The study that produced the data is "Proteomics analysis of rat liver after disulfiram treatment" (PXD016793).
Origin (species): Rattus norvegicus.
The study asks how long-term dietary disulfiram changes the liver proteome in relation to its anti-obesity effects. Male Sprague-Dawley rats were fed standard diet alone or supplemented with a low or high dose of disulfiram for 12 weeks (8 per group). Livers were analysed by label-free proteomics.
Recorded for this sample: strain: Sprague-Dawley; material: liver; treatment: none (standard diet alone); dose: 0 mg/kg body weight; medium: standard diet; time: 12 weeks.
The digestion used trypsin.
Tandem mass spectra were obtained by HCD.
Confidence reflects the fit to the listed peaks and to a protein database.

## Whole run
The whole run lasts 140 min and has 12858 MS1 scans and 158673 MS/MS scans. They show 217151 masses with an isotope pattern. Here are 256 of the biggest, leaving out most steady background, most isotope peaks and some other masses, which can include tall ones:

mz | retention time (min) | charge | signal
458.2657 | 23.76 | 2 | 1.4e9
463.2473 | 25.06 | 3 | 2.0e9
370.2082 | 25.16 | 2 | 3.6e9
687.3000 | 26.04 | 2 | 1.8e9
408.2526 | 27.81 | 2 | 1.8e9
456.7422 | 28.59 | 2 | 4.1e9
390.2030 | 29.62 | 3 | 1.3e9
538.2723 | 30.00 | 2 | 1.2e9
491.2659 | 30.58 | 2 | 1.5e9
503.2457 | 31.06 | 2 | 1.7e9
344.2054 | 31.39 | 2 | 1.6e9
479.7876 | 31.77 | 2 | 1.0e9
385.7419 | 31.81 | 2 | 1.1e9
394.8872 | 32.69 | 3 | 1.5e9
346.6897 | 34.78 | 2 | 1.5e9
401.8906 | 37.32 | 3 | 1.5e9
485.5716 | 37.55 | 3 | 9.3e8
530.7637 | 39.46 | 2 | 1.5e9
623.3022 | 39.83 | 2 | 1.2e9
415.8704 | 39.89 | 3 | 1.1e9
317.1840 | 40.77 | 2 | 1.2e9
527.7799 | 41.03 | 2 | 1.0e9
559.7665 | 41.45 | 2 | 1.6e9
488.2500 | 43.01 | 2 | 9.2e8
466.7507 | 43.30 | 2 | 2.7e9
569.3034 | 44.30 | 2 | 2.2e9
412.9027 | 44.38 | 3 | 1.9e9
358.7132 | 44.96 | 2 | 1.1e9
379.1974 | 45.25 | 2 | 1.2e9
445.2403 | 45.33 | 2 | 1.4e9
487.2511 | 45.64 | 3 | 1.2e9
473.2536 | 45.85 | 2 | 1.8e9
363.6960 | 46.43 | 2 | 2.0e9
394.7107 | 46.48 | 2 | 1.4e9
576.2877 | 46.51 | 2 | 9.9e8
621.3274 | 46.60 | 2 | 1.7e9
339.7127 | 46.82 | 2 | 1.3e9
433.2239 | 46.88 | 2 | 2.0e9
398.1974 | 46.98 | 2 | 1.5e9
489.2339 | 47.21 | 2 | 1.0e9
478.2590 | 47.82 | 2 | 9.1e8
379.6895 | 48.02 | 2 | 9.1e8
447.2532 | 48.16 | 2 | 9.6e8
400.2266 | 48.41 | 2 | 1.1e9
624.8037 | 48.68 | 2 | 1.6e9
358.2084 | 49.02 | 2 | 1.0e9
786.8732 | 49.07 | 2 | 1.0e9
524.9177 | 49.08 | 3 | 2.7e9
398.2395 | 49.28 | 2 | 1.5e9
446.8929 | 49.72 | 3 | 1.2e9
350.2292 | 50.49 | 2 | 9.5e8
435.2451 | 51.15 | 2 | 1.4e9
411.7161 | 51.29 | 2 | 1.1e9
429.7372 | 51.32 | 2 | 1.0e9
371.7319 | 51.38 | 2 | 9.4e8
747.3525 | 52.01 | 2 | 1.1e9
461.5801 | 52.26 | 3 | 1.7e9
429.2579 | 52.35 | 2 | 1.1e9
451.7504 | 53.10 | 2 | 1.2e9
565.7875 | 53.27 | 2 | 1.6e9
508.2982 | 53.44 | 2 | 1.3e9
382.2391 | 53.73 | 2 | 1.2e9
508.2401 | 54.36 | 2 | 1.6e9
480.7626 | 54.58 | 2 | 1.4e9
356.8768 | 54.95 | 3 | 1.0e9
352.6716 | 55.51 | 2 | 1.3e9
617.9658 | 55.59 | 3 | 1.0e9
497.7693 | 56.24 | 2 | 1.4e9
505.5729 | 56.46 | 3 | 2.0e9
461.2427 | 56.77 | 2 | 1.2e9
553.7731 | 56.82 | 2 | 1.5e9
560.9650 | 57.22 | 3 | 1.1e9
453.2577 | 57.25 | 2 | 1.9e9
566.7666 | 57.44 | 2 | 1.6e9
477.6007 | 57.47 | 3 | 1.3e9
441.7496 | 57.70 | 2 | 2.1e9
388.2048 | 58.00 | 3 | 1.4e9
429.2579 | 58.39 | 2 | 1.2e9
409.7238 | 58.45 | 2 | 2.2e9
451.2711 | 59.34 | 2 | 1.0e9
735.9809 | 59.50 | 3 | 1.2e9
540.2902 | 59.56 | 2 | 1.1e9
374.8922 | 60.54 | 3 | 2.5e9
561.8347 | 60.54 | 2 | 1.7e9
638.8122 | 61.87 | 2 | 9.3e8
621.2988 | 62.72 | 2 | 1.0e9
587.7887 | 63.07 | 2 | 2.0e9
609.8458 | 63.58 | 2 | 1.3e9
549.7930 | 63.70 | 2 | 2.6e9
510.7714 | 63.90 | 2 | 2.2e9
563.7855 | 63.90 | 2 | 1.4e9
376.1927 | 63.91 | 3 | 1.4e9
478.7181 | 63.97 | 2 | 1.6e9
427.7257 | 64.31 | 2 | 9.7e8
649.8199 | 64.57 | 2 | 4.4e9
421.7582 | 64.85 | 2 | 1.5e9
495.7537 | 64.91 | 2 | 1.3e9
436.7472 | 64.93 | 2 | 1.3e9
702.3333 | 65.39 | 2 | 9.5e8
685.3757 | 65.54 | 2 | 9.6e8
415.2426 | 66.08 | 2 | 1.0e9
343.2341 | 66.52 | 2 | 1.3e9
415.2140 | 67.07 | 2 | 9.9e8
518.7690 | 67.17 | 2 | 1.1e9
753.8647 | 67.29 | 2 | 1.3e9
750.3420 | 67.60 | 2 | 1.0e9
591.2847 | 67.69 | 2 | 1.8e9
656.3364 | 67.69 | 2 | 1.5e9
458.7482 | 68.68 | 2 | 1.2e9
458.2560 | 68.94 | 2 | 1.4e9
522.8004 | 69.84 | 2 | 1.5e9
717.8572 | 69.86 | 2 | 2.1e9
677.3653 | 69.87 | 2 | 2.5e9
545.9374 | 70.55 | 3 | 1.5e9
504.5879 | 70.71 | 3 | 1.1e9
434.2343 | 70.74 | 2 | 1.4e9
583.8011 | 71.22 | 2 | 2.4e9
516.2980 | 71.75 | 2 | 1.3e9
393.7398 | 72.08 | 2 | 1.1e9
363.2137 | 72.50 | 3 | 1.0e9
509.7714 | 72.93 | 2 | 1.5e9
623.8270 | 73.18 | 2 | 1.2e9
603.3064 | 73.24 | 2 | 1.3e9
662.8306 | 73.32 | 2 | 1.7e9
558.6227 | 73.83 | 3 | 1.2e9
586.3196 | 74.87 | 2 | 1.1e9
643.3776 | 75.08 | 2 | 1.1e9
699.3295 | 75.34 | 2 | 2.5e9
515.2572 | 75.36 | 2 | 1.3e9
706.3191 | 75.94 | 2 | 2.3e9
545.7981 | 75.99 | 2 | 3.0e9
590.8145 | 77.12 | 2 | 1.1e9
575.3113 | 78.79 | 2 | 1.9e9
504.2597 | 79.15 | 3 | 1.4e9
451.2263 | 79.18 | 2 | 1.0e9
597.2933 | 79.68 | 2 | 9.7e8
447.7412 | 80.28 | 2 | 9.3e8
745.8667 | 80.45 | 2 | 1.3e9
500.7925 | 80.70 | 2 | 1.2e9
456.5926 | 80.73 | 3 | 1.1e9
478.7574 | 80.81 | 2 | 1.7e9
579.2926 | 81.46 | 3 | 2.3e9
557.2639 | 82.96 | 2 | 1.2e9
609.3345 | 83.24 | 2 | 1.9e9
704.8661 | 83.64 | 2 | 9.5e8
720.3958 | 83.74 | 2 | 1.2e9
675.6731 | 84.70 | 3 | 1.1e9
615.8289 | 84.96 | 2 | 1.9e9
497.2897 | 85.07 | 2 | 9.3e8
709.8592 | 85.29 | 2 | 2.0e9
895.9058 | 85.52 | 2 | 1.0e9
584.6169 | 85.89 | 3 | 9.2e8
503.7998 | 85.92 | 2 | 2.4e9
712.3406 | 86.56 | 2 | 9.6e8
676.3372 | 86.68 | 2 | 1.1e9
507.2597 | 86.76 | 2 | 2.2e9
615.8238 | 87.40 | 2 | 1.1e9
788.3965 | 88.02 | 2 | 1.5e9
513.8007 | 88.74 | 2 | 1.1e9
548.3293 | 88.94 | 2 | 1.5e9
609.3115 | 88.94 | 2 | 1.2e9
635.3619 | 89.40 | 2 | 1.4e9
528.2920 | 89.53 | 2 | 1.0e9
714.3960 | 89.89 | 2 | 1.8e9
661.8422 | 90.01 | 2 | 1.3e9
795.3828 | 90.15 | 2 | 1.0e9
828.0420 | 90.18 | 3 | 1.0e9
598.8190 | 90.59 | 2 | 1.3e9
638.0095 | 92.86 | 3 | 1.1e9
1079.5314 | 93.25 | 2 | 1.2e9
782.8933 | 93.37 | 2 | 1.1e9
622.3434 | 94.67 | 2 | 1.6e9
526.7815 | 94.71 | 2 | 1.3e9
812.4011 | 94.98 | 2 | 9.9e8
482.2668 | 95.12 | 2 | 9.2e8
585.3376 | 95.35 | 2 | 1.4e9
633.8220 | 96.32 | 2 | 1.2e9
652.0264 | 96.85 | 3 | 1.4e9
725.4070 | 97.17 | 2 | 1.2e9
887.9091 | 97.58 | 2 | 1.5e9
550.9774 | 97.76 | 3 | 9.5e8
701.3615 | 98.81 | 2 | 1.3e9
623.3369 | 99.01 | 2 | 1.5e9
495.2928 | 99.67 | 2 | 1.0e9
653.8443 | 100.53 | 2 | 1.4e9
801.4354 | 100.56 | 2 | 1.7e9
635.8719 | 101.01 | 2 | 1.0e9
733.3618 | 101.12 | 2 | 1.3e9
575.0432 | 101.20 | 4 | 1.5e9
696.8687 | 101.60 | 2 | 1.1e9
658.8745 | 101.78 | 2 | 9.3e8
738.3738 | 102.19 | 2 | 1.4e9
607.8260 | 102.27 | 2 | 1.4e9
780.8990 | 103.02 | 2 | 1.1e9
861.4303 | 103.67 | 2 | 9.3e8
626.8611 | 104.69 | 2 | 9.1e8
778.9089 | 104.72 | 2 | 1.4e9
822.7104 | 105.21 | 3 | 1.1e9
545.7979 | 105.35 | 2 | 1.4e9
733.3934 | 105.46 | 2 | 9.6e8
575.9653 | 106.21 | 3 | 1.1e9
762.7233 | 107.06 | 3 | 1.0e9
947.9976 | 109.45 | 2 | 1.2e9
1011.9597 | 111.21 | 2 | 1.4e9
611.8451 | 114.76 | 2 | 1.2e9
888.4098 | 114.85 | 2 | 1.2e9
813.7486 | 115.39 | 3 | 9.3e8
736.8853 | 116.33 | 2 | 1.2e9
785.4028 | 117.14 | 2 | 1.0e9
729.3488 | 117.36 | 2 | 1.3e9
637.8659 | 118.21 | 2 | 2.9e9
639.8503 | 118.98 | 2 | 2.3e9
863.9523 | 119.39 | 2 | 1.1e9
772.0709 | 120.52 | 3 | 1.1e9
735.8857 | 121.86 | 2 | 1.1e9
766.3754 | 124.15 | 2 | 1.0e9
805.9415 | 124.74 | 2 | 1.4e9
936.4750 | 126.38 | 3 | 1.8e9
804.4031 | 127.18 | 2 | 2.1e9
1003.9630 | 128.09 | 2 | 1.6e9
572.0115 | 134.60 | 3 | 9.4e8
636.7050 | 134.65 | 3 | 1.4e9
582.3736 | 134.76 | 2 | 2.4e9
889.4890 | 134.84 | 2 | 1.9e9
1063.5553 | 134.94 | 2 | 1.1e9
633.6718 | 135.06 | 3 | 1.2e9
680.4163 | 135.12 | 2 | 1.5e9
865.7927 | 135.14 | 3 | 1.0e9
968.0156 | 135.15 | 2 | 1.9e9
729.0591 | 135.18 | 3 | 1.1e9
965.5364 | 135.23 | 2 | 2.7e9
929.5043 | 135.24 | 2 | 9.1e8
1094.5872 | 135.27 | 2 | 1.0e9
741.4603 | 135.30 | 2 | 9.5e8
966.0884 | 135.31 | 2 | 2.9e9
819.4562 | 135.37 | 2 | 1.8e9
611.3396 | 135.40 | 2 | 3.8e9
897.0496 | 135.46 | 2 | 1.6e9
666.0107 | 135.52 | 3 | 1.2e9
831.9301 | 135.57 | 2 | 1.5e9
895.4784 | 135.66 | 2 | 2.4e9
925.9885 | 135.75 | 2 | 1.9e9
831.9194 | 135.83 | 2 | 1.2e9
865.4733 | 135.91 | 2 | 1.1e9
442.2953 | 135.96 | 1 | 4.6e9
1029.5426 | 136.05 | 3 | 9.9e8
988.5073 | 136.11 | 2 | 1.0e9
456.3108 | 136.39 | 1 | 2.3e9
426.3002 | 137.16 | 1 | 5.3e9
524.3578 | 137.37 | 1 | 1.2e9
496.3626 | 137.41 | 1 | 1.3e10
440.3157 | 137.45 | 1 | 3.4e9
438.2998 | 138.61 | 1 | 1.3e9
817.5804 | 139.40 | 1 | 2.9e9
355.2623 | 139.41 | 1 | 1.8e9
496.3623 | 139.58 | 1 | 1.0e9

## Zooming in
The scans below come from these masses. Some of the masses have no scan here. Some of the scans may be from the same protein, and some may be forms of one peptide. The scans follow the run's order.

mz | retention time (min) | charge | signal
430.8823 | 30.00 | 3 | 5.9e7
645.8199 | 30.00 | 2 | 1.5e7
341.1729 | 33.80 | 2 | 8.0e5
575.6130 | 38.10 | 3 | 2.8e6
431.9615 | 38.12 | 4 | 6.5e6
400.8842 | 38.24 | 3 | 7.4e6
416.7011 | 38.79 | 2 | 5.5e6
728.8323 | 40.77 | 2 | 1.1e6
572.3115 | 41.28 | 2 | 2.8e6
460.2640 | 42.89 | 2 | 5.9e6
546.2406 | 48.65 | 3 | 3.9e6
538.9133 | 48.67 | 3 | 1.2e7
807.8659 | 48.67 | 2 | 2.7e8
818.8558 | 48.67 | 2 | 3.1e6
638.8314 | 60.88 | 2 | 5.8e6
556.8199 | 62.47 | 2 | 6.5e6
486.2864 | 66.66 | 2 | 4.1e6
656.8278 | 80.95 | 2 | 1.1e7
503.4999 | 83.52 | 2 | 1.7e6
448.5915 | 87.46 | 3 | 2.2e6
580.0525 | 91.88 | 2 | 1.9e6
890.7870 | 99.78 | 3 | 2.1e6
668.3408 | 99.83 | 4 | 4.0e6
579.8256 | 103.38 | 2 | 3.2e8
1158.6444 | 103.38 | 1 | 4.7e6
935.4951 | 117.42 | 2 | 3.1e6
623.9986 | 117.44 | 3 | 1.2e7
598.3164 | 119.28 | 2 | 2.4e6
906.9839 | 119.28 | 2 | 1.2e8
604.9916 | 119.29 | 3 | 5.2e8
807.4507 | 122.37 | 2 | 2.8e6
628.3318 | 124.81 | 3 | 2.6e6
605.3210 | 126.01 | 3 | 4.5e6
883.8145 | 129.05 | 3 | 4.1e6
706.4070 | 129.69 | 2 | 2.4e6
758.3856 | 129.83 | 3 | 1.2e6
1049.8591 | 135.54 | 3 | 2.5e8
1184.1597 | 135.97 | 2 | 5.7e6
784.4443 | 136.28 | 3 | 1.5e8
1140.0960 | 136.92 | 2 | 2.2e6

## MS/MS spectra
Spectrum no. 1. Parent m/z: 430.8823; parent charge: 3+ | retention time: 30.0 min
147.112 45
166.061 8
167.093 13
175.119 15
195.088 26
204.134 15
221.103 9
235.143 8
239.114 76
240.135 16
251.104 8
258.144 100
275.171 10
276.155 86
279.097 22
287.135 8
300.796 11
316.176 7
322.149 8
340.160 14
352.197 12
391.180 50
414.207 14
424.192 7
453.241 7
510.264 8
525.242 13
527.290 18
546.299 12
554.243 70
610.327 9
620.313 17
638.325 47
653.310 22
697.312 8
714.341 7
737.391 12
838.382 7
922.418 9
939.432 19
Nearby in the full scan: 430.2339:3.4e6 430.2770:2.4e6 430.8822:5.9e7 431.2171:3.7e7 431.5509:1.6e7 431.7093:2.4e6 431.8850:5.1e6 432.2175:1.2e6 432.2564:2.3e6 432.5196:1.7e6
Shortlist:
1. ITHTGQVYDEK (0.99)
Peak labels: y1 = 147.11, y2 = 276.16, y3 = 391.18, y4 = 554.24, y5 = 653.31, y7 = 838.38, y8 = 939.43, b3 = 352.20, b4 = 453.24, b5 = 510.26, b6 = 638.33, b7 = 737.39, y2-H2O = 258.14, y8-NH3 = 922.42, b6-H2O = 620.31, a6 = 610.33, int. TH-H2O = 221.10, int. TH = 239.11, int. YD = 279.10, int. TGQ = 287.14, int. THT-H2O = 322.15, int. THT = 340.16, int. HTGQ = 424.19

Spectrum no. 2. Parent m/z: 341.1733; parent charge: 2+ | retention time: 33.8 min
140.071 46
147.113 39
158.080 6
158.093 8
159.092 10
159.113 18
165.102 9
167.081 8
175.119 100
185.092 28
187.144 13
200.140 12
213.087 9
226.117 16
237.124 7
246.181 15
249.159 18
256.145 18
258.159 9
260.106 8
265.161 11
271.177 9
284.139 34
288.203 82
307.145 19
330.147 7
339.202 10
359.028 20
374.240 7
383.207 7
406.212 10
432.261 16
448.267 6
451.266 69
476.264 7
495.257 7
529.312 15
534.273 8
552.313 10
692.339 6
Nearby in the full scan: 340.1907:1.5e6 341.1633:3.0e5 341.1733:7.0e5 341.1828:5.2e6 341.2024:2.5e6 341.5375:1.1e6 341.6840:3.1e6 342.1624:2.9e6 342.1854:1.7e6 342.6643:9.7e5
Shortlist: unidentified

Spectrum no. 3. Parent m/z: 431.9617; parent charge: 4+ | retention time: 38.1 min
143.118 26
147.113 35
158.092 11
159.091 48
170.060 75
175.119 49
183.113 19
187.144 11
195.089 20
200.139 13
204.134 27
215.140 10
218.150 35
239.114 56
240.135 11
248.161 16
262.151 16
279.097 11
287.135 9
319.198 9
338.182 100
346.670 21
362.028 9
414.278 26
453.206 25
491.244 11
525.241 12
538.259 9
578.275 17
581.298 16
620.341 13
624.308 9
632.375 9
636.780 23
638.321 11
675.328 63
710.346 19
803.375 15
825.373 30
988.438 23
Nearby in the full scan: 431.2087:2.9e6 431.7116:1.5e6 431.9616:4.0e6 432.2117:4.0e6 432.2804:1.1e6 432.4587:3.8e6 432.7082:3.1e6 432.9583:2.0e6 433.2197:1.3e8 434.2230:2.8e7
Against scan 1, this peptide measures about 434.19 Da heavier. The peaks in common include scan 1's b6. Shifted by that mass: that scan's y1 to 581.30 (y4 here), y2 to 710.35 (y5 here), y3 to 825.37 (y6 here), y4 to 988.44 (y7 here).
Shortlist:
1. ITHTGQVYDEKDYR (0.99)
Peak labels: y1 = 175.12, y2 = 338.18, y3 = 453.21, y4 = 581.30, y5 = 710.35, y6 = 825.37, y7 = 988.44, b2 = 215.14, b6 = 638.32, y1-NH3 = 158.09, y5-H2O^2 = 346.67, a2 = 187.14, int. TGQ = 287.14

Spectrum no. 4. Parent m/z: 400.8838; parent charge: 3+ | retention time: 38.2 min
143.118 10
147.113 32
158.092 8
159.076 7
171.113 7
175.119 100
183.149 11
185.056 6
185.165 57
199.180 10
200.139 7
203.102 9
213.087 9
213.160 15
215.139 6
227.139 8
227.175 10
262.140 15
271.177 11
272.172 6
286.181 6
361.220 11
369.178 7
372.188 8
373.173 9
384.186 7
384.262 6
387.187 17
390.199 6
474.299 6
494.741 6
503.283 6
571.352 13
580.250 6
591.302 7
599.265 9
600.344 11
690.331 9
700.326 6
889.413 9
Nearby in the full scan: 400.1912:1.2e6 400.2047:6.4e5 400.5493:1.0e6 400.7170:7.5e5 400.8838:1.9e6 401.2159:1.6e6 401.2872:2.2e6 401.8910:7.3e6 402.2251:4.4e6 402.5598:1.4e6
Shortlist:
1. VLVAQH[Carbamidomethyl]DAYK (0.35)
2. none of these (0.65)
Peak labels: y1 = 147.11, y7 = 889.41, y8^2 = 494.74, b2 = 213.16, a2 = 185.17

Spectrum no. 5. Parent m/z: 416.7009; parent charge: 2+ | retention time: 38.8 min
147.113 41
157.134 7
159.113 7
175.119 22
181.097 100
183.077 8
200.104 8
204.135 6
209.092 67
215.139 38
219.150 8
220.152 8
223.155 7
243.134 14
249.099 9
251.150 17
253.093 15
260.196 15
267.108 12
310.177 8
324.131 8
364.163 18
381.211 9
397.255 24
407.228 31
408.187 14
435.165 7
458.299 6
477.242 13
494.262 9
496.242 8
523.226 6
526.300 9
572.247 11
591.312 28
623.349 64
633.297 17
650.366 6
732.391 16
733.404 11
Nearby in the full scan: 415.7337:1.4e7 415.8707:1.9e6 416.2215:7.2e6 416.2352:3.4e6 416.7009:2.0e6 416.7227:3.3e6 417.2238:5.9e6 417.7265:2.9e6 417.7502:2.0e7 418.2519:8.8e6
Shortlist:
1. AQHDAYK (0.98)
Peak labels: y1 = 147.11, y2 = 310.18, y3 = 381.21, y4 = 496.24, y5 = 633.30, b2 = 200.10, b5 = 523.23, b2-NH3 = 183.08, b4-NH3 = 435.17, p-NH3^2 = 408.19

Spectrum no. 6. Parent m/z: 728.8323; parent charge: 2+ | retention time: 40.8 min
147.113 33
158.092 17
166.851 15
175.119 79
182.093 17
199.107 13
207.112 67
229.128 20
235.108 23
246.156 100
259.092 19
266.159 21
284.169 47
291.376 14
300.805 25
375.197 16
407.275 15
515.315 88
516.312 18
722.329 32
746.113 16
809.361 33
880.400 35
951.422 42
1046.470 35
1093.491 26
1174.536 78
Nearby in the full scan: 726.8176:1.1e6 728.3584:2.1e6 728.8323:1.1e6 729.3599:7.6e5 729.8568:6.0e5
Shortlist:
1. SFEAAAASGGSASSEK (0.90)
Peak labels: y1 = 147.11, y8 = 722.33, y9 = 809.36, y10 = 880.40, y11 = 951.42, y13 = 1093.49, b2 = 235.11, a2 = 207.11

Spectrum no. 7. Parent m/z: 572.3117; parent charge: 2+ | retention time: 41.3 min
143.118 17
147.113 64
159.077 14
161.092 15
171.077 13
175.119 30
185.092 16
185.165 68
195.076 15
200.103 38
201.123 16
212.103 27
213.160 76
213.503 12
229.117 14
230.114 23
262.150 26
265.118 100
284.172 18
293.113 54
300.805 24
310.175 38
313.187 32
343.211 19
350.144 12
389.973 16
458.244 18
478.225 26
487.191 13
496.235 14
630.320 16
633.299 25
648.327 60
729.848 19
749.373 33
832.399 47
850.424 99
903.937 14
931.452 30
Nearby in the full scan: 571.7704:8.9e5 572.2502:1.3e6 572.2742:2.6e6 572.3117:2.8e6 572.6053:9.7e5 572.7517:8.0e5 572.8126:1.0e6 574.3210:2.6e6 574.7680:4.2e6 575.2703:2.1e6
Relative to scan 5, the neutral mass is about 311.22 Da heavier. Shared peaks include scan 5's y1, y2, y4 and y5.
Shortlist:
1. VLVAQHDAYK (0.99)
Peak labels: y1 = 147.11, y2 = 310.18, y4 = 496.24, y5 = 633.30, y7 = 832.40, y8 = 931.45, b2 = 213.16, y4-H2O = 478.23, a2 = 185.17, int. HDAY = 487.19

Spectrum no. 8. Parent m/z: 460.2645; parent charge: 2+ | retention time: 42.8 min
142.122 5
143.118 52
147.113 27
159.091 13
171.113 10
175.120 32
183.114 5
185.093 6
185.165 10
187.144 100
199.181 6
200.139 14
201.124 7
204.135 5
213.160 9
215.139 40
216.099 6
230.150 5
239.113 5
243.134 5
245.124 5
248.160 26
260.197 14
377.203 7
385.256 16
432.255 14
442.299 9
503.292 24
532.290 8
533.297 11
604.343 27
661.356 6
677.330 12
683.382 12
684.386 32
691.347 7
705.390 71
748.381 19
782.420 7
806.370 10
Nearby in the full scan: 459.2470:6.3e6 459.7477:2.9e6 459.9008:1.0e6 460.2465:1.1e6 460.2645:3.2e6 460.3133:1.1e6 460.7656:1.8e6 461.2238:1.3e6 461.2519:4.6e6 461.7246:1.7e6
Shortlist:
1. TLTTAAVSR (0.99)
Peak labels: y1 = 175.12, y4 = 432.26, y5 = 503.29, y6 = 604.34, y7 = 705.39, b2 = 215.14, y2-NH3 = 245.12, a2 = 187.14, int. AV-CO = 143.12, int. AV = 171.11

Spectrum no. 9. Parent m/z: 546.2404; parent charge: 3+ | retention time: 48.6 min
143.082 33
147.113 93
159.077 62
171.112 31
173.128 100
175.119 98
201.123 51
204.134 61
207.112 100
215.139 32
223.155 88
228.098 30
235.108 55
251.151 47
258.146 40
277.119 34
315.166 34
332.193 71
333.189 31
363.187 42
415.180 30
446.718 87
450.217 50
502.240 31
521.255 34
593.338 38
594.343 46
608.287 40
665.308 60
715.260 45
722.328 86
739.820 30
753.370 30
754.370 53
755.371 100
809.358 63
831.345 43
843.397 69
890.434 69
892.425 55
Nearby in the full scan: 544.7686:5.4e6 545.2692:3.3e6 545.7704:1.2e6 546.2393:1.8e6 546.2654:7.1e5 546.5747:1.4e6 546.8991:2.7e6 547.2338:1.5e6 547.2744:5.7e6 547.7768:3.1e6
Relative to scan 6, this peptide measures about 180.05 Da heavier. Recurring here: that scan's y1, y8 and y9.
Shortlist:
1. GTSFEAAAASGGSASSEK and a sodium ion in place of a proton (+21.982 Da), position not fixed by the fragments (0.90)
Peak labels: y1 = 147.11, y3 = 363.19, y4 = 450.22, y5 = 521.26, y6 = 608.29, y7 = 665.31, y8 = 722.33, y9 = 809.36, y16^2 = 739.82, b2 = 159.08, y2-H2O = 258.15, b3-H2O = 228.10

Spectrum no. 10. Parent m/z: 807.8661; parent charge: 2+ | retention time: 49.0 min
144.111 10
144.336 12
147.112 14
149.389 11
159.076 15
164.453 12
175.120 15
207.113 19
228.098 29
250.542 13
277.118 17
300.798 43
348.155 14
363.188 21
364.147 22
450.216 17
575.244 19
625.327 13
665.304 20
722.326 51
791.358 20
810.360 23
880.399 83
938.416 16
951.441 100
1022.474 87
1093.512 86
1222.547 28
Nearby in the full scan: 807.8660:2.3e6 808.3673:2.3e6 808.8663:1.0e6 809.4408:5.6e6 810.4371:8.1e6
Against scan 9, the neutral mass is about 21.98 Da lighter. Shared peaks include that scan's b2, y1, y3, y4, y7 and y8.
Shortlist:
1. GTSFEAAAASGGSASSEK (0.99)
Peak labels: y1 = 147.11, y3 = 363.19, y4 = 450.22, y7 = 665.30, y8 = 722.33, y10 = 880.40, y11 = 951.44, y12 = 1022.47, y13 = 1093.51, y14 = 1222.55, b2 = 159.08, y9-H2O = 791.36, b3-H2O = 228.10, b6-H2O = 575.24, int. FE = 277.12, int. FEA = 348.16, int. SFE = 364.15

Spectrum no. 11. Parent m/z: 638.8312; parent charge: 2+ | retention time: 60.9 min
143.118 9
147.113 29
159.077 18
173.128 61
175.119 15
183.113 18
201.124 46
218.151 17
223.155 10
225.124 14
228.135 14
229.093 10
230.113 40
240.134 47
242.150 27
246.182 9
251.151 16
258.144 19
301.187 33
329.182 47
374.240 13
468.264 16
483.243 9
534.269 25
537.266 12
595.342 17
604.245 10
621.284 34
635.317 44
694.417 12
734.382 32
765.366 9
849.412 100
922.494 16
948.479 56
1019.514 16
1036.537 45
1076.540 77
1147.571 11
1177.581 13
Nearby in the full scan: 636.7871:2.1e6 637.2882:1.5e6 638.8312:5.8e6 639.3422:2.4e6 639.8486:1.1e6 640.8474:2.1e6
Shortlist:
1. VTGAVDVTC[Carbamidomethyl]GAVK (0.99)
Peak labels: y1 = 147.11, y2 = 246.18, y4 = 374.24, y5 = 534.27, y6 = 635.32, y7 = 734.38, y8 = 849.41, y9 = 948.48, y10 = 1019.51, y11 = 1076.54, y12 = 1177.58, b2 = 201.12, b3 = 258.14, b4 = 329.18, b2-H2O = 183.11, b3-H2O = 240.13, a2 = 173.13, a4 = 301.19, int. TG = 159.08, int. GAV = 228.14, int. TGA = 230.11
Probably mixed in: LQNNNVYTIAK (2+), giving y2 = 218.15, b2 = 242.15, y5 = 595.34, y6 = 694.42, y8 = 922.49, y9 = 1036.54

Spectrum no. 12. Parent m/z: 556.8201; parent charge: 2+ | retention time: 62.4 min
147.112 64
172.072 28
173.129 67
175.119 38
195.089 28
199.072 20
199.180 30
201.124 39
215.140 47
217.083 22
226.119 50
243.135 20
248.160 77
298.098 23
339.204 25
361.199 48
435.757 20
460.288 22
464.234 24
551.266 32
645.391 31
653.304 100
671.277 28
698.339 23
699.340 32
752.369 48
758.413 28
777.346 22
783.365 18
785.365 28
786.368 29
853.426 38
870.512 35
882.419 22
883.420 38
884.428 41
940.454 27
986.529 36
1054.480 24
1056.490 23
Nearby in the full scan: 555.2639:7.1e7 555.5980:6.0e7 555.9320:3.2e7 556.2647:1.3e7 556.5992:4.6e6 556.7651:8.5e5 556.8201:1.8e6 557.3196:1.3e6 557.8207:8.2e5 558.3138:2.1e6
Shortlist:
1. LEPQIVTANK (0.90)
Peak labels: y1 = 147.11, y6 = 645.39, y8 = 870.51, y8^2 = 435.76, b2 = 243.14, a2 = 215.14
Probably mixed in: ISLC[Carbamidomethyl]HGNPSFSSETK (3+), giving b2 = 201.12, y2 = 248.16, y4 = 464.23, y5 = 551.27, y6 = 698.34, y7 = 785.37, y8 = 882.42

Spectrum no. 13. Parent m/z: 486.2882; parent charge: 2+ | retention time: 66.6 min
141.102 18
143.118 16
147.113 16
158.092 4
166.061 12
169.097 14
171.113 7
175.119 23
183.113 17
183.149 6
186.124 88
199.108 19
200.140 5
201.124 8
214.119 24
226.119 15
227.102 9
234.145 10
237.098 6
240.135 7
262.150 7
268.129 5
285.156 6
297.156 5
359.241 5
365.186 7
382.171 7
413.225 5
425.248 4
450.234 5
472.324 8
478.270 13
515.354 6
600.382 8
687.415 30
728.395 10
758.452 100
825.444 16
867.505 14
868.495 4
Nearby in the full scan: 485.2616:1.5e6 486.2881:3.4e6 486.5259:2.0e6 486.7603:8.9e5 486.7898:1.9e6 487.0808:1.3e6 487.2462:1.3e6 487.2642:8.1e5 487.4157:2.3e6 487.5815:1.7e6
Shortlist:
1. NVASQLAIR (0.90)
Peak labels: y1 = 175.12, y3 = 359.24, y4 = 472.32, y5 = 600.38, y6 = 687.42, y7 = 758.45, b2 = 214.12, b3 = 285.16, y1-NH3 = 158.09, b3-NH3 = 268.13, a2 = 186.12, int. VA-CO = 143.12, int. VA = 171.11

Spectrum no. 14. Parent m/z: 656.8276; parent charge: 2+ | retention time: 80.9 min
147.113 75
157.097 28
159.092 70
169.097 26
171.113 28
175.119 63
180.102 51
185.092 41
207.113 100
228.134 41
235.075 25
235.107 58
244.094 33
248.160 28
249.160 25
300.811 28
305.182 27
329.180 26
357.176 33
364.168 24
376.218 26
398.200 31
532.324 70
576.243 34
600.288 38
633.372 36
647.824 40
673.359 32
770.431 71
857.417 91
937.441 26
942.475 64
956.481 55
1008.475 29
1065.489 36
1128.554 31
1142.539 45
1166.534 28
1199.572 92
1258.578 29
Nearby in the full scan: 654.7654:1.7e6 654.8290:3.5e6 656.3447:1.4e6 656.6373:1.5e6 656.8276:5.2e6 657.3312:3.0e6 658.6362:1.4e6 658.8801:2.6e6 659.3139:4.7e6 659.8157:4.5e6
Shortlist: no peptide assigned

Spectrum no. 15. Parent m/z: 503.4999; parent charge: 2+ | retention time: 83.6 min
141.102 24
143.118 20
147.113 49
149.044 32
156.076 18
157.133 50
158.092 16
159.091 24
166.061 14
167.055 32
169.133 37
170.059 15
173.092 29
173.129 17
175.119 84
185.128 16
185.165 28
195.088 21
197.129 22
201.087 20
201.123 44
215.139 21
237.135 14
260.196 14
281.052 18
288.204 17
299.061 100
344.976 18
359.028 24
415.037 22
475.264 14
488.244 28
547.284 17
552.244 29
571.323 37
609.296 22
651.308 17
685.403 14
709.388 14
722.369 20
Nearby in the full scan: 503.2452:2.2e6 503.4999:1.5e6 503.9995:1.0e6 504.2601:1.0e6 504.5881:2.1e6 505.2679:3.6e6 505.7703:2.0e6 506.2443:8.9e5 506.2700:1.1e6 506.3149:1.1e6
Shortlist: not identified

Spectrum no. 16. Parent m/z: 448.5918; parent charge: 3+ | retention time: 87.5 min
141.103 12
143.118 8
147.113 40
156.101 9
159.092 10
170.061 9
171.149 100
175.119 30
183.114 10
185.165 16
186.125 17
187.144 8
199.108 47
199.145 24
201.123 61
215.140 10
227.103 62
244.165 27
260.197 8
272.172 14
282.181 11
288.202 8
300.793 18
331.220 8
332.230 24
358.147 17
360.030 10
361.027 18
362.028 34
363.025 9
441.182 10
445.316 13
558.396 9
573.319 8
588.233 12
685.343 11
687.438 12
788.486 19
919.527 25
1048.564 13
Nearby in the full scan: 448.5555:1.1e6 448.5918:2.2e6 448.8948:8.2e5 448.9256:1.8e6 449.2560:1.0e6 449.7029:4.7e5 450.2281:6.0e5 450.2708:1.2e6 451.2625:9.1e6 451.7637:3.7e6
Shortlist:
1. VVPEMTEILK[Carbamidomethyl]K (0.90)
Peak labels: y1 = 147.11, y2 = 332.23, y3 = 445.32, y4 = 558.40, y5 = 687.44, y6 = 788.49, y7 = 919.53, y8 = 1048.56, y9^2 = 573.32, b2 = 199.15, a2 = 171.15, int. PEMTE = 588.23

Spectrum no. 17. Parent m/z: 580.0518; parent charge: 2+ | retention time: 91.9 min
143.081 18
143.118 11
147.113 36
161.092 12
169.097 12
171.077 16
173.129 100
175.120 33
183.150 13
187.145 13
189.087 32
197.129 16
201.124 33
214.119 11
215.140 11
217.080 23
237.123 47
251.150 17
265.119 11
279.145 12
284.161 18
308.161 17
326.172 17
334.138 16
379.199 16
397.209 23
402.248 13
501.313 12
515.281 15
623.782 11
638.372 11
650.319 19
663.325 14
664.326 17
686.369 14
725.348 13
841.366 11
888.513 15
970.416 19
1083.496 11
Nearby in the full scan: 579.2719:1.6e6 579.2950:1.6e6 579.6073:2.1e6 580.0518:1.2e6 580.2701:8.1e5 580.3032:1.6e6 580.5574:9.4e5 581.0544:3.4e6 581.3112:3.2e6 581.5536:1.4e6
Shortlist: unknown

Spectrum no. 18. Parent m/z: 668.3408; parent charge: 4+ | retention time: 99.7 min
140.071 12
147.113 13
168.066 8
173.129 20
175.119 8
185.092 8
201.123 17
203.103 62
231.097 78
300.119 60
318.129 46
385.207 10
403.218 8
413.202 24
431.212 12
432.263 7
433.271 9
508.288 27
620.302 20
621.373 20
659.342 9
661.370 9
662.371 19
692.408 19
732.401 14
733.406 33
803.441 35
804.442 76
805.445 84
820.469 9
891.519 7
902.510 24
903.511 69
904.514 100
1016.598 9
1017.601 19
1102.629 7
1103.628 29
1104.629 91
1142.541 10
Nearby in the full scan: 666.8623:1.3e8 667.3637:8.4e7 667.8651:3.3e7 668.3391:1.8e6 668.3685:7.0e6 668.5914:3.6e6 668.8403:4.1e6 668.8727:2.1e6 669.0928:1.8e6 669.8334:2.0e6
Shortlist:
1. TPQDAEKDPSKPEQVEAQALSVFR (0.90)
Peak labels: y1 = 175.12, y4 = 508.29, y5 = 621.37, y6 = 692.41, y7 = 820.47, y7-NH3 = 803.44
Probably mixed in: TESIVAATQWVK (2+), giving y1 = 147.11, b2 = 231.10, b3 = 318.13, b4 = 431.21, y3 = 432.26, y5 = 661.37, y6 = 732.40, y8 = 902.51, y10 = 1102.63

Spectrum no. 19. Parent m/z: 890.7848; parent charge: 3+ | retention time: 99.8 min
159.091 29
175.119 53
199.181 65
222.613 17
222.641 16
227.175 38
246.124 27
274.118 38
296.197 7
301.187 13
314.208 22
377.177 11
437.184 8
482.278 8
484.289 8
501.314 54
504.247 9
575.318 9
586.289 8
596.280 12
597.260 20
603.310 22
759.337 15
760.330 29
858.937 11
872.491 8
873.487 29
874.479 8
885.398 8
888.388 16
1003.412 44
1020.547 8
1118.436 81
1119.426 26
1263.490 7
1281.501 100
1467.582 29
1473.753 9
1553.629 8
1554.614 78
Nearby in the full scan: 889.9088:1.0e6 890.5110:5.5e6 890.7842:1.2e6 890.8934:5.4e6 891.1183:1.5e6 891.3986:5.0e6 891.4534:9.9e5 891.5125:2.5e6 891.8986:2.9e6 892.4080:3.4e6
Shortlist:
1. TPQDAEKDPSKPEQVEAQALSVFR (0.60)
2. none of these (0.40)
Peak labels: y1 = 175.12, y9 = 1020.55, y13 = 1473.75, b8 = 885.40, y8-H2O = 873.49, y8-NH3 = 874.48, b7-NH3^2 = 377.18
Probably mixed in: LISWYDNEYGYSNR (2+), giving b2 = 227.18, b3 = 314.21, y5 = 596.28, y6 = 759.34, y7 = 888.39, y12 = 1553.63

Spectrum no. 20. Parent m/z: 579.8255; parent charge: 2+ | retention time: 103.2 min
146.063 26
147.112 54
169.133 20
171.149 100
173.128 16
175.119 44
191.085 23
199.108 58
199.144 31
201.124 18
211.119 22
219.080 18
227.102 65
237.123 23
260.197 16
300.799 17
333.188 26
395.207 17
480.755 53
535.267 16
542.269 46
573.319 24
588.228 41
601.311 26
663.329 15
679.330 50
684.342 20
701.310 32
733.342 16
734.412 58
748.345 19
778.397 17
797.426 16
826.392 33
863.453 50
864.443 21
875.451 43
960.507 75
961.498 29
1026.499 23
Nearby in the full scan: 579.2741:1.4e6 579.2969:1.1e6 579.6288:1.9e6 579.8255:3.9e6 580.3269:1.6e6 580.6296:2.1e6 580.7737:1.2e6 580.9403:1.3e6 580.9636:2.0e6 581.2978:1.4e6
Relative to scan 16, the neutral mass is about 185.12 Da lighter. Shared peaks include that scan's b2 and y1. Moved by the same mass, divided by the ion's charge: scan 16's y3 to 260.20 (y2 here), y7 to 734.41 (y6 here), y8 to 863.45 (y7 here), y9^2 to 480.76 (y8^2 here).
Shortlist:
1. VVPEMTEILK (0.99)
Peak labels: y1 = 147.11, y2 = 260.20, y6 = 734.41, y7 = 863.45, y8 = 960.51, y8^2 = 480.76, b2 = 199.14, a2 = 171.15, int. PEMTE = 588.23

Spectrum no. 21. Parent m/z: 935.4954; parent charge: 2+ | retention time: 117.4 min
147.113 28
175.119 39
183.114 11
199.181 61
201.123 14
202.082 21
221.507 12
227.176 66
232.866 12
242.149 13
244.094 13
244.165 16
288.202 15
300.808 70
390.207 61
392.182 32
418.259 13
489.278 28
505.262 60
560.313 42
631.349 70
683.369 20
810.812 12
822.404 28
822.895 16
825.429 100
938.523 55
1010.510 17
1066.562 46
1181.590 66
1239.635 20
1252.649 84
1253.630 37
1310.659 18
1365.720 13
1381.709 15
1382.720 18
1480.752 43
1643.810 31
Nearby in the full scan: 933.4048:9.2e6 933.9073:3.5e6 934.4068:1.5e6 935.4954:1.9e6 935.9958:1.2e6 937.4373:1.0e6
Shortlist:
1. LLYDLADQLH[Carbamidomethyl]AAVGASR (0.90)
Peak labels: y1 = 175.12, y4 = 390.21, y5 = 489.28, y6 = 560.31, y7 = 631.35, y8 = 825.43, y9 = 938.52, y10 = 1066.56, y11 = 1181.59, y12 = 1252.65, y13 = 1365.72, y13^2 = 683.37, y15 = 1643.81, y15^2 = 822.40, b2 = 227.18, b4 = 505.26, b10 = 1239.64, b11 = 1310.66, b12 = 1381.71, b13 = 1480.75, a2 = 199.18, int. QL = 242.15, int. DQ = 244.09, int. LYD = 392.18, b12 M+1 = 1382.72

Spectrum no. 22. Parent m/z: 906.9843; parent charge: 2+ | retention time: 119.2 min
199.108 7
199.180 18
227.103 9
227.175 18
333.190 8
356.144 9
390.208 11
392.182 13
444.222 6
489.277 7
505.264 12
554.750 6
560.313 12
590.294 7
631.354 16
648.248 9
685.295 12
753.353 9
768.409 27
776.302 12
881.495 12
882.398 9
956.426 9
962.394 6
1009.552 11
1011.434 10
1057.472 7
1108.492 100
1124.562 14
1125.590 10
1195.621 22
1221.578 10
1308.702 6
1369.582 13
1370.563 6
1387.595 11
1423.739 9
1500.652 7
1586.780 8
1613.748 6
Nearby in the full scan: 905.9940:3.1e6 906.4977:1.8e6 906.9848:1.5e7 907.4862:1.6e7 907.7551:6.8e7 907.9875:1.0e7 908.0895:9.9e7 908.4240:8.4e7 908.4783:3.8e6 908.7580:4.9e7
Compared with scan 21, the neutral mass is about 57.02 Da lighter. Recurring here: scan 21's b2, b4, y4, y5, y6 and y7. Shifted by that mass: that scan's b13 to 1423.74, y8 to 768.41, y9 to 881.50, y10 to 1009.55, y11 to 1124.56.
Shortlist:
1. LLYDLADQLHAAVGASR (0.99)
Peak labels: y3 = 333.19, y4 = 390.21, y5 = 489.28, y6 = 560.31, y7 = 631.35, y8 = 768.41, y9 = 881.50, y10 = 1009.55, y11 = 1124.56, y12 = 1195.62, y13 = 1308.70, y15 = 1586.78, b2 = 227.18, b4 = 505.26, b13 = 1423.74, a2 = 199.18, int. LYD = 392.18

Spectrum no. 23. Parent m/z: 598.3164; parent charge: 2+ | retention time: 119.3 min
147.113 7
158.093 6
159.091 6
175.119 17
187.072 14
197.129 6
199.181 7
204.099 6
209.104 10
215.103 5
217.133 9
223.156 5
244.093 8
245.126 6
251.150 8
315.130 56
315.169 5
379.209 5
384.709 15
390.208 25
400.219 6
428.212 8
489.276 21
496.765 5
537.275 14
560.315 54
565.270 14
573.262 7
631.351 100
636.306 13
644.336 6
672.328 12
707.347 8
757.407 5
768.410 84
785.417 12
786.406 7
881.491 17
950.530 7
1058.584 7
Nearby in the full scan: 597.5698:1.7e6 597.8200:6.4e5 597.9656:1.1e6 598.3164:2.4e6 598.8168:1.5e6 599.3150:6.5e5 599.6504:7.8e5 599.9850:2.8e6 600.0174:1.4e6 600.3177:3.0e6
Against scan 22, the neutral mass is about 617.34 Da lighter. The two peak together, so the shorter may have broken off the longer in the ion source. Recurring here: that scan's y4, y5, y6, y7, y8 and y9.
Shortlist:
1. ADQLHAAVGASR (0.99)
Peak labels: y1 = 175.12, y4 = 390.21, y5 = 489.28, y6 = 560.32, y7 = 631.35, y8 = 768.41, y8^2 = 384.71, y9 = 881.49, b2 = 187.07, b3 = 315.13, b4 = 428.21, b5 = 565.27, b6 = 636.31, b7 = 707.35, y1-NH3 = 158.09, y2-NH3 = 245.13, y10-NH3^2 = 496.77, a4 = 400.22, a5 = 537.28, int. HA = 209.10, int. LH-CO = 223.16, int. DQ = 244.09, int. LH = 251.15, int. VGAS = 315.17, int. QLH = 379.21

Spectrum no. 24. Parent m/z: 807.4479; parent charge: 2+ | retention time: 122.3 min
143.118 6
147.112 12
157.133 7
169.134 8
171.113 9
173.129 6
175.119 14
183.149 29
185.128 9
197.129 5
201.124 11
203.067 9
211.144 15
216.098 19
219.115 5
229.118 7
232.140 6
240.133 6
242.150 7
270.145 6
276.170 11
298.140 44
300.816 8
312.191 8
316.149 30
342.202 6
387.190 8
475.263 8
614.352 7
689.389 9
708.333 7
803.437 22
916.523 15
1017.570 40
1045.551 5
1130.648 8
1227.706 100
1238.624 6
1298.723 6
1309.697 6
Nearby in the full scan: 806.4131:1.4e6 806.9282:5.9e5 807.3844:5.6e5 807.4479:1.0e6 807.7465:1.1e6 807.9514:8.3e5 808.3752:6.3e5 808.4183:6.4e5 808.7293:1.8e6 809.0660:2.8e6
Shortlist:
1. DSLAPITLNTITAAGR (0.99)
Peak labels: y1 = 175.12, y2 = 232.14, y5 = 475.26, y7 = 689.39, y8 = 803.44, y9 = 916.52, y10 = 1017.57, y11 = 1130.65, y12 = 1227.71, y12^2 = 614.35, y13 = 1298.72, b2 = 203.07, b3 = 316.15, b4 = 387.19, b3-H2O = 298.14, int. LA-CO = 157.13, int. SL-CO = 173.13, int. PI-CO = 183.15, int. LA = 185.13, int. SL = 201.12, int. PI = 211.14, int. NT = 216.10, int. PIT = 312.19

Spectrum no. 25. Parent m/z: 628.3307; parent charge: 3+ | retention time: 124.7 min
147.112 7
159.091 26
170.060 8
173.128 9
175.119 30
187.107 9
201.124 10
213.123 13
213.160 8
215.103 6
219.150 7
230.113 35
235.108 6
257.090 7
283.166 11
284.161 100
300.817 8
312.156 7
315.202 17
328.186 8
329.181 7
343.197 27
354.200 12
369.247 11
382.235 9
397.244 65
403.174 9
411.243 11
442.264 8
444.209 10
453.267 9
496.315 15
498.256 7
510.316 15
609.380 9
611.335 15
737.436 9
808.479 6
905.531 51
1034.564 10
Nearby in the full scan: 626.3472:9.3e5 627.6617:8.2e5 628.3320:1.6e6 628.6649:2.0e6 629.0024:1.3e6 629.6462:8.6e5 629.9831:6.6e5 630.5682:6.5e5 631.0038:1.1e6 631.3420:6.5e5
Shortlist:
1. WSFVESLEPAQVVHVR (0.99)
Peak labels: y1 = 175.12, y3 = 411.24, y4 = 510.32, y5 = 609.38, y6 = 737.44, y7 = 808.48, y8 = 905.53, y8^2 = 453.27, y9 = 1034.56, b3-H2O = 403.17, imm W = 159.09

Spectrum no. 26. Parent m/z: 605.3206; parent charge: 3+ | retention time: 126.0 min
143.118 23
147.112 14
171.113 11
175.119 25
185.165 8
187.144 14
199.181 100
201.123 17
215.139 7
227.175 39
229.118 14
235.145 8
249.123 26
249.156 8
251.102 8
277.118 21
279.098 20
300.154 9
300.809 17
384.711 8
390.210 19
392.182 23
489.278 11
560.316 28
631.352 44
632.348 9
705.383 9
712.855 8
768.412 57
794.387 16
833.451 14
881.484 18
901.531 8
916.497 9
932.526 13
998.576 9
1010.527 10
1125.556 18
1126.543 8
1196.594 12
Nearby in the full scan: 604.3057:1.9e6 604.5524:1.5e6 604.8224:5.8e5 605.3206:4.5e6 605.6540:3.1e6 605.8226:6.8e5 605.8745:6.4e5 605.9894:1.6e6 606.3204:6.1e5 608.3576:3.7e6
Compared with scan 22, the neutral mass is about 0.99 Da heavier. Recurring here: that scan's b2, y4, y5, y6, y7, y8 and y9. Moved by the same mass: scan 22's y10 to 1010.53, y11 to 1125.56, y12 to 1196.59.
Shortlist:
1. LLYDLADQ[Deamidated]LHAAVGASR (0.98)
Peak labels: y1 = 175.12, y4 = 390.21, y5 = 489.28, y6 = 560.32, y7 = 631.35, y8 = 768.41, y8^2 = 384.71, y9 = 881.48, y10 = 1010.53, y11 = 1125.56, y12 = 1196.59, y14^2 = 712.86, y15^2 = 794.39, b2 = 227.18, a2 = 199.18, int. AV-CO = 143.12, int. AV = 171.11, int. DL-CO = 201.12, int. DL = 229.12, int. YD-CO = 251.10, int. YD = 279.10, int. DLA = 300.15, int. LYD = 392.18

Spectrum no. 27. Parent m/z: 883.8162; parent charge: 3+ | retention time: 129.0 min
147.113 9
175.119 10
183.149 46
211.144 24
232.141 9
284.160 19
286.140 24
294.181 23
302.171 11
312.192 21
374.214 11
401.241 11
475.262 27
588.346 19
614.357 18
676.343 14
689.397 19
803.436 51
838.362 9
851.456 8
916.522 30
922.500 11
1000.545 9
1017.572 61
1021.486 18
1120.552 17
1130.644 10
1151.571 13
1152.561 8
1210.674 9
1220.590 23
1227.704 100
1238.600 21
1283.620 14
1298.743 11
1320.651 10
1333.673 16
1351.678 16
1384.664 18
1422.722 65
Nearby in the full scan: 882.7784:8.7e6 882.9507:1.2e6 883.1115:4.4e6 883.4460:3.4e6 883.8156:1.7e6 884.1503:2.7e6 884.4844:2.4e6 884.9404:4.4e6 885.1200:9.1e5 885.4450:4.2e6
Compared with scan 24, this peptide measures about 1035.55 Da heavier. Shared peaks include that scan's y7, y8, y9, y10, y11, y12, y12^2 and y13. Moved by the same mass: scan 24's b2 to 1238.60 (b12 here), b3 to 1351.68 (b13 here), b4 to 1422.72 (b14 here).
Shortlist:
1. STLVIAEHANDSLAPITLNTITAAGR (0.99)
Peak labels: y1 = 175.12, y2 = 232.14, y4 = 374.21, y5 = 475.26, y6 = 588.35, y7 = 689.40, y8 = 803.44, y9 = 916.52, y10 = 1017.57, y11 = 1130.64, y12 = 1227.70, y12^2 = 614.36, y13 = 1298.74, b3 = 302.17, b4 = 401.24, b8 = 851.46, b9 = 922.50, b11 = 1151.57, b12 = 1238.60, b13 = 1351.68, b13^2 = 676.34, b14 = 1422.72, y10-NH3 = 1000.55, y12-NH3 = 1210.67, b3-H2O = 284.16, b12-H2O = 1220.59, b13-H2O = 1333.67, int. PI-CO = 183.15, int. PI = 211.14, int. PIT-H2O = 294.18, int. PIT = 312.19

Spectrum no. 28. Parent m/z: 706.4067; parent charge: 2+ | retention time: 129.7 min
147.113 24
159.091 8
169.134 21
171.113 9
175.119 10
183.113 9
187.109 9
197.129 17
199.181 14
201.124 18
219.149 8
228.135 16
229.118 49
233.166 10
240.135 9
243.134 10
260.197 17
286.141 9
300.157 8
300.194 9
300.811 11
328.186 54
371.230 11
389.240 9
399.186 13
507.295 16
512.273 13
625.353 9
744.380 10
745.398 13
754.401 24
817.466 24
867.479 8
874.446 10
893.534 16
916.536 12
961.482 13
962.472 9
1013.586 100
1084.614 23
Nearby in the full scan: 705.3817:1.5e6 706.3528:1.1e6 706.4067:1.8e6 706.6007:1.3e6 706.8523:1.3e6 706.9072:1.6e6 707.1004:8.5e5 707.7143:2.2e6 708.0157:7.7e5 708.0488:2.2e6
Shortlist:
1. LN[Deamidated]VAPVSDIIEIK (0.98)
Peak labels: y1 = 147.11, y2 = 260.20, y3 = 389.24, y7 = 817.47, y8 = 916.54, y9 = 1013.59, y9^2 = 507.30, y10 = 1084.61, b2 = 229.12, b3 = 328.19, y3-H2O = 371.23, a2 = 201.12, a3 = 300.19, int. PV-CO = 169.13, int. VA = 171.11, int. VS = 187.11, int. PV = 197.13, int. IE = 243.13, int. N[Deamidated]VA = 286.14, int. PVSD = 399.19, int. PVSDI = 512.27, int. PVSDII = 625.35

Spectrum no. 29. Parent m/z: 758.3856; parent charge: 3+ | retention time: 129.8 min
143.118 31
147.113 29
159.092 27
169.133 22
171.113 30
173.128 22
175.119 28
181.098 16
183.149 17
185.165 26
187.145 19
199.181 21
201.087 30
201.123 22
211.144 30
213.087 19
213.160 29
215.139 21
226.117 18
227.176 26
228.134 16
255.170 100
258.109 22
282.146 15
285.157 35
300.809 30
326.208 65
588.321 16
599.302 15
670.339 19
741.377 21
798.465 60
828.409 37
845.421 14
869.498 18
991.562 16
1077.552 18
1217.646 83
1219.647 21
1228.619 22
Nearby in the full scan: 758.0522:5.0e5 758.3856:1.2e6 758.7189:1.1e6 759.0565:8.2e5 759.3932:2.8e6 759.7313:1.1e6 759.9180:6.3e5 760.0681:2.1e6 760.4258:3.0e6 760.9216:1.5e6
Shortlist:
1. VANLPLISSTC[Carbamidomethyl]GMVSAAYTSTK selected as M+2 (0.90)
Peak labels: y1 = 147.11, y5 = 599.30, y6 = 670.34, y7 = 741.38, y8 = 828.41, b2 = 171.11, b3 = 285.16, a2 = 143.12

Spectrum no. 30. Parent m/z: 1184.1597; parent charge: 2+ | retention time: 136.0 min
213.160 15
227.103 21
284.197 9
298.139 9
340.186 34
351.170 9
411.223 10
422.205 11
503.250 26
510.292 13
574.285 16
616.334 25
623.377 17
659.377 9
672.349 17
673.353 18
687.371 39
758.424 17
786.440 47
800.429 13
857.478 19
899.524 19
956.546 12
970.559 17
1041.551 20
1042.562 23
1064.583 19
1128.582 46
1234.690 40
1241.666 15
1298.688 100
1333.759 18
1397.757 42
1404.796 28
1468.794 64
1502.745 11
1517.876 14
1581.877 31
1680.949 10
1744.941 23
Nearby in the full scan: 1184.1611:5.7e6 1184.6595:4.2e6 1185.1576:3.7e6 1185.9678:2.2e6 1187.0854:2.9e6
Shortlist:
1. IVAPELYIAVGISGAIQHLAGM[Oxidation]K (0.99)
Peak labels: y3 = 351.17, y4 = 422.21, y6 = 672.35, y10 = 1041.55, y11 = 1128.58, y12 = 1241.67, y13 = 1298.69, y14 = 1397.76, y15 = 1468.79, y16 = 1581.88, y17 = 1744.94, y20^2 = 1042.56, b2 = 213.16, b3 = 284.20, b5 = 510.29, b6 = 623.38, b7 = 786.44, b8 = 899.52, b9 = 970.56, y11-CH4SO = 1064.58, y13-CH4SO = 1234.69, y14-CH4SO = 1333.76, y15-CH4SO = 1404.80, y16-CH4SO = 1517.88, y17-CH4SO = 1680.95, int. PE = 227.10, int. APE = 298.14, int. PEL = 340.19, int. APEL = 411.22, int. PELY = 503.25, int. PELYI = 616.33, int. PELYIA = 687.37

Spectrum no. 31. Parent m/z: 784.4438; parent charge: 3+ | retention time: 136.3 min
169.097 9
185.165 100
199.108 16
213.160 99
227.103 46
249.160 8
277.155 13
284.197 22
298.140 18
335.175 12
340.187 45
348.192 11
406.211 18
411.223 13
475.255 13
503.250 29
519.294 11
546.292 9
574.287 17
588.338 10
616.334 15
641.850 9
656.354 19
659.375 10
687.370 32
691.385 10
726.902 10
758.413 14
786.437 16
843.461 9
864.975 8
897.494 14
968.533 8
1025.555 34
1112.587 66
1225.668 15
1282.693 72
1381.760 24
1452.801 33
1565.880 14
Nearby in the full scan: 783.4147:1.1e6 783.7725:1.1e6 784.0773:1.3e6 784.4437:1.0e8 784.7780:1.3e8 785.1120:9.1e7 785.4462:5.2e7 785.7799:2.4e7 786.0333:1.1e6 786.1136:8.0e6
Compared with scan 30, this peptide measures about 16.00 Da lighter. Recurring here: scan 30's b2, b3 and b7. Moved by the same mass: scan 30's y3 to 335.18, y4 to 406.21, y6 to 656.35, y10 to 1025.56, y11 to 1112.59.
Shortlist:
1. IVAPELYIAVGISGAIQHLAGMK (0.99)
Peak labels: y3 = 335.18, y4 = 406.21, y5 = 519.29, y6 = 656.35, y8 = 897.49, y9 = 968.53, y10 = 1025.56, y11 = 1112.59, y12 = 1225.67, y13 = 1282.69, y13^2 = 641.85, y14 = 1381.76, y14^2 = 691.39, y15 = 1452.80, y15^2 = 726.90, y16 = 1565.88, y17^2 = 864.98, b2 = 213.16, b3 = 284.20, b7 = 786.44, a2 = 185.17, int. AP = 169.10, int. PE-CO = 199.11, int. PE = 227.10, int. LY-CO = 249.16, int. LY = 277.16, int. APE = 298.14, int. PEL = 340.19, int. YIA = 348.19, int. APEL = 411.22, int. PELY = 503.25, int. PELYI = 616.33, int. PELYIA = 687.37

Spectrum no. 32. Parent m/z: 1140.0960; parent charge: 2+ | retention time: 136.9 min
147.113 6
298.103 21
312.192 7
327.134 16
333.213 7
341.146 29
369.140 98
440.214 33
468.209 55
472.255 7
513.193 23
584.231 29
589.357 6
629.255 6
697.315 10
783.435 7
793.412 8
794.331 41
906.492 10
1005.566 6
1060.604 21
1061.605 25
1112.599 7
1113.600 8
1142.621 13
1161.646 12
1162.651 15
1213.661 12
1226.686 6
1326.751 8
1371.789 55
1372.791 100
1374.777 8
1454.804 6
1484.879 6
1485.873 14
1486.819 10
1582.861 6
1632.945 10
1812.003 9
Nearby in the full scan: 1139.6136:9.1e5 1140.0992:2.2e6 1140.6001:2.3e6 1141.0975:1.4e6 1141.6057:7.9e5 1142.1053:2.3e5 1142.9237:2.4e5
Shortlist:
1. [Gln->pyro-Glu]-QSAQDALQQLAHVLSLMESVK (0.90)
Peak labels: y1 = 147.11, y3 = 333.21, y7 = 793.41, y8 = 906.49, y9 = 1005.57, y10 = 1142.62, y11 = 1213.66, y12 = 1326.75, y13 = 1454.80, y14 = 1582.86, b5 = 513.19, b6 = 584.23, b7 = 697.32

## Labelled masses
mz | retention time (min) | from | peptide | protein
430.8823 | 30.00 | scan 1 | ITHTGQVYDEK | Ndufs6
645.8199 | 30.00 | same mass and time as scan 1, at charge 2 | ITHTGQVYDEK | Ndufs6
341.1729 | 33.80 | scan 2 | not assigned | -
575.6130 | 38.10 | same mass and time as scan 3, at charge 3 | ITHTGQVYDEKDYR | Ndufs6
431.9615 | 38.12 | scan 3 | ITHTGQVYDEKDYR | Ndufs6
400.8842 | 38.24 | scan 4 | VLVAQH[Carbamidomethyl]DAYK (only a guess) | Etfa, if the peptide is right
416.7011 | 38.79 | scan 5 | AQHDAYK | Etfa
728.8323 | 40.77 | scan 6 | SFEAAAASGGSASSEK | Etfa
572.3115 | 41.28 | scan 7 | VLVAQHDAYK | Etfa
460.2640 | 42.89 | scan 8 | TLTTAAVSR | Plin3
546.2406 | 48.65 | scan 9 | GTSFEAAAASGGSASSEK, carrying a sodium ion in place of a proton (+21.982 Da) at an undetermined site | Etfa
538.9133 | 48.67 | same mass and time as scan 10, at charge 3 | GTSFEAAAASGGSASSEK | Etfa
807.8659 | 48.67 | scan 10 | GTSFEAAAASGGSASSEK | Etfa
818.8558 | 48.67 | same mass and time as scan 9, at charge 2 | GTSFEAAAASGGSASSEK plus a sodium ion in place of a proton (+21.982 Da), site not determined | Etfa
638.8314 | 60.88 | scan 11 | VTGAVDVTC[Carbamidomethyl]GAVK | Plin3
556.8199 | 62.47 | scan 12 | LEPQIVTANK | Plin3
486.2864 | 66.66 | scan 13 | NVASQLAIR | Mrpl45
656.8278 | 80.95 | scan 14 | not assigned | -
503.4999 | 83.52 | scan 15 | not assigned | -
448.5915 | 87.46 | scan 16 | VVPEMTEILK[Carbamidomethyl]K | Etfa
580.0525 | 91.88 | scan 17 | not assigned | -
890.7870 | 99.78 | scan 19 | TPQDAEKDPSKPEQVEAQALSVFR (uncertain) | Plin3, if the peptide is right
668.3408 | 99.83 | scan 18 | TPQDAEKDPSKPEQVEAQALSVFR | Plin3
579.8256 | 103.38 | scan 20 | VVPEMTEILK | Etfa
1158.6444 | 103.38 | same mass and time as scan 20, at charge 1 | VVPEMTEILK | Etfa
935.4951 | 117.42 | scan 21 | LLYDLADQLH[Carbamidomethyl]AAVGASR | Etfa
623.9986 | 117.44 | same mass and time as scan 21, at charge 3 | LLYDLADQLH[Carbamidomethyl]AAVGASR | Etfa
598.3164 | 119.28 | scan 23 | ADQLHAAVGASR | Etfa
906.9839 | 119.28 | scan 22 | LLYDLADQLHAAVGASR | Etfa
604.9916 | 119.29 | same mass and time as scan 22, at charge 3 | LLYDLADQLHAAVGASR | Etfa
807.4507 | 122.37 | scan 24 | DSLAPITLNTITAAGR | Etfa
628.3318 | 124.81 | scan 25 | WSFVESLEPAQVVHVR | Mrpl45
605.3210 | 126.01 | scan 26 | LLYDLADQ[Deamidated]LHAAVGASR | Etfa
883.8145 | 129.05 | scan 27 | STLVIAEHANDSLAPITLNTITAAGR | Etfa
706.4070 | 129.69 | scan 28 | LN[Deamidated]VAPVSDIIEIK | Etfa
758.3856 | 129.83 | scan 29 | VANLPLISSTC[Carbamidomethyl]GMVSAAYTSTK selected as M+2 | Plin3
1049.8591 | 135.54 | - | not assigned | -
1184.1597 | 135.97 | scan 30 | IVAPELYIAVGISGAIQHLAGM[Oxidation]K | Etfa
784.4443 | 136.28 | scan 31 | IVAPELYIAVGISGAIQHLAGMK | Etfa
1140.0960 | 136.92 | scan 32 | [Gln->pyro-Glu]-QSAQDALQQLAHVLSLMESVK | Plin3

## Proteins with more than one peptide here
- Scans 1 and 3: 2 peptides of NADH dehydrogenase [ubiquinone] iron-sulfur protein 6, mitochondrial (Ndufs6, D3ZCZ9). These scans cover residues 31-44 of its 116 residues.
- Scans 5, 6, 7, 9, 10, 16, 20, 21, 22, 23, 24, 26, 27, 28, 30 and 31: 12 peptides of Electron transfer flavoprotein subunit alpha, mitochondrial (Etfa, P13803). These scans cover residues 21-46, 76-85, 127-139, 170-187, 233-249, 269-291 and 322-332 of its 333 residues. Scan 4 may belong here too.
- Scans 8, 11, 12, 18, 29 and 32: 6 peptides of Perilipin (Plin3, A0A8I6A147). These scans cover residues 35-56, 75-83, 91-100, 157-169, 273-293 and 318-341 of its 443 residues. Scan 19 may belong here too.
- Scans 13 and 25: 2 peptides of Large ribosomal subunit protein mL45 (Mrpl45, A0A8I5ZTB9). These scans cover residues 115-123 and 171-186 of its 308 residues.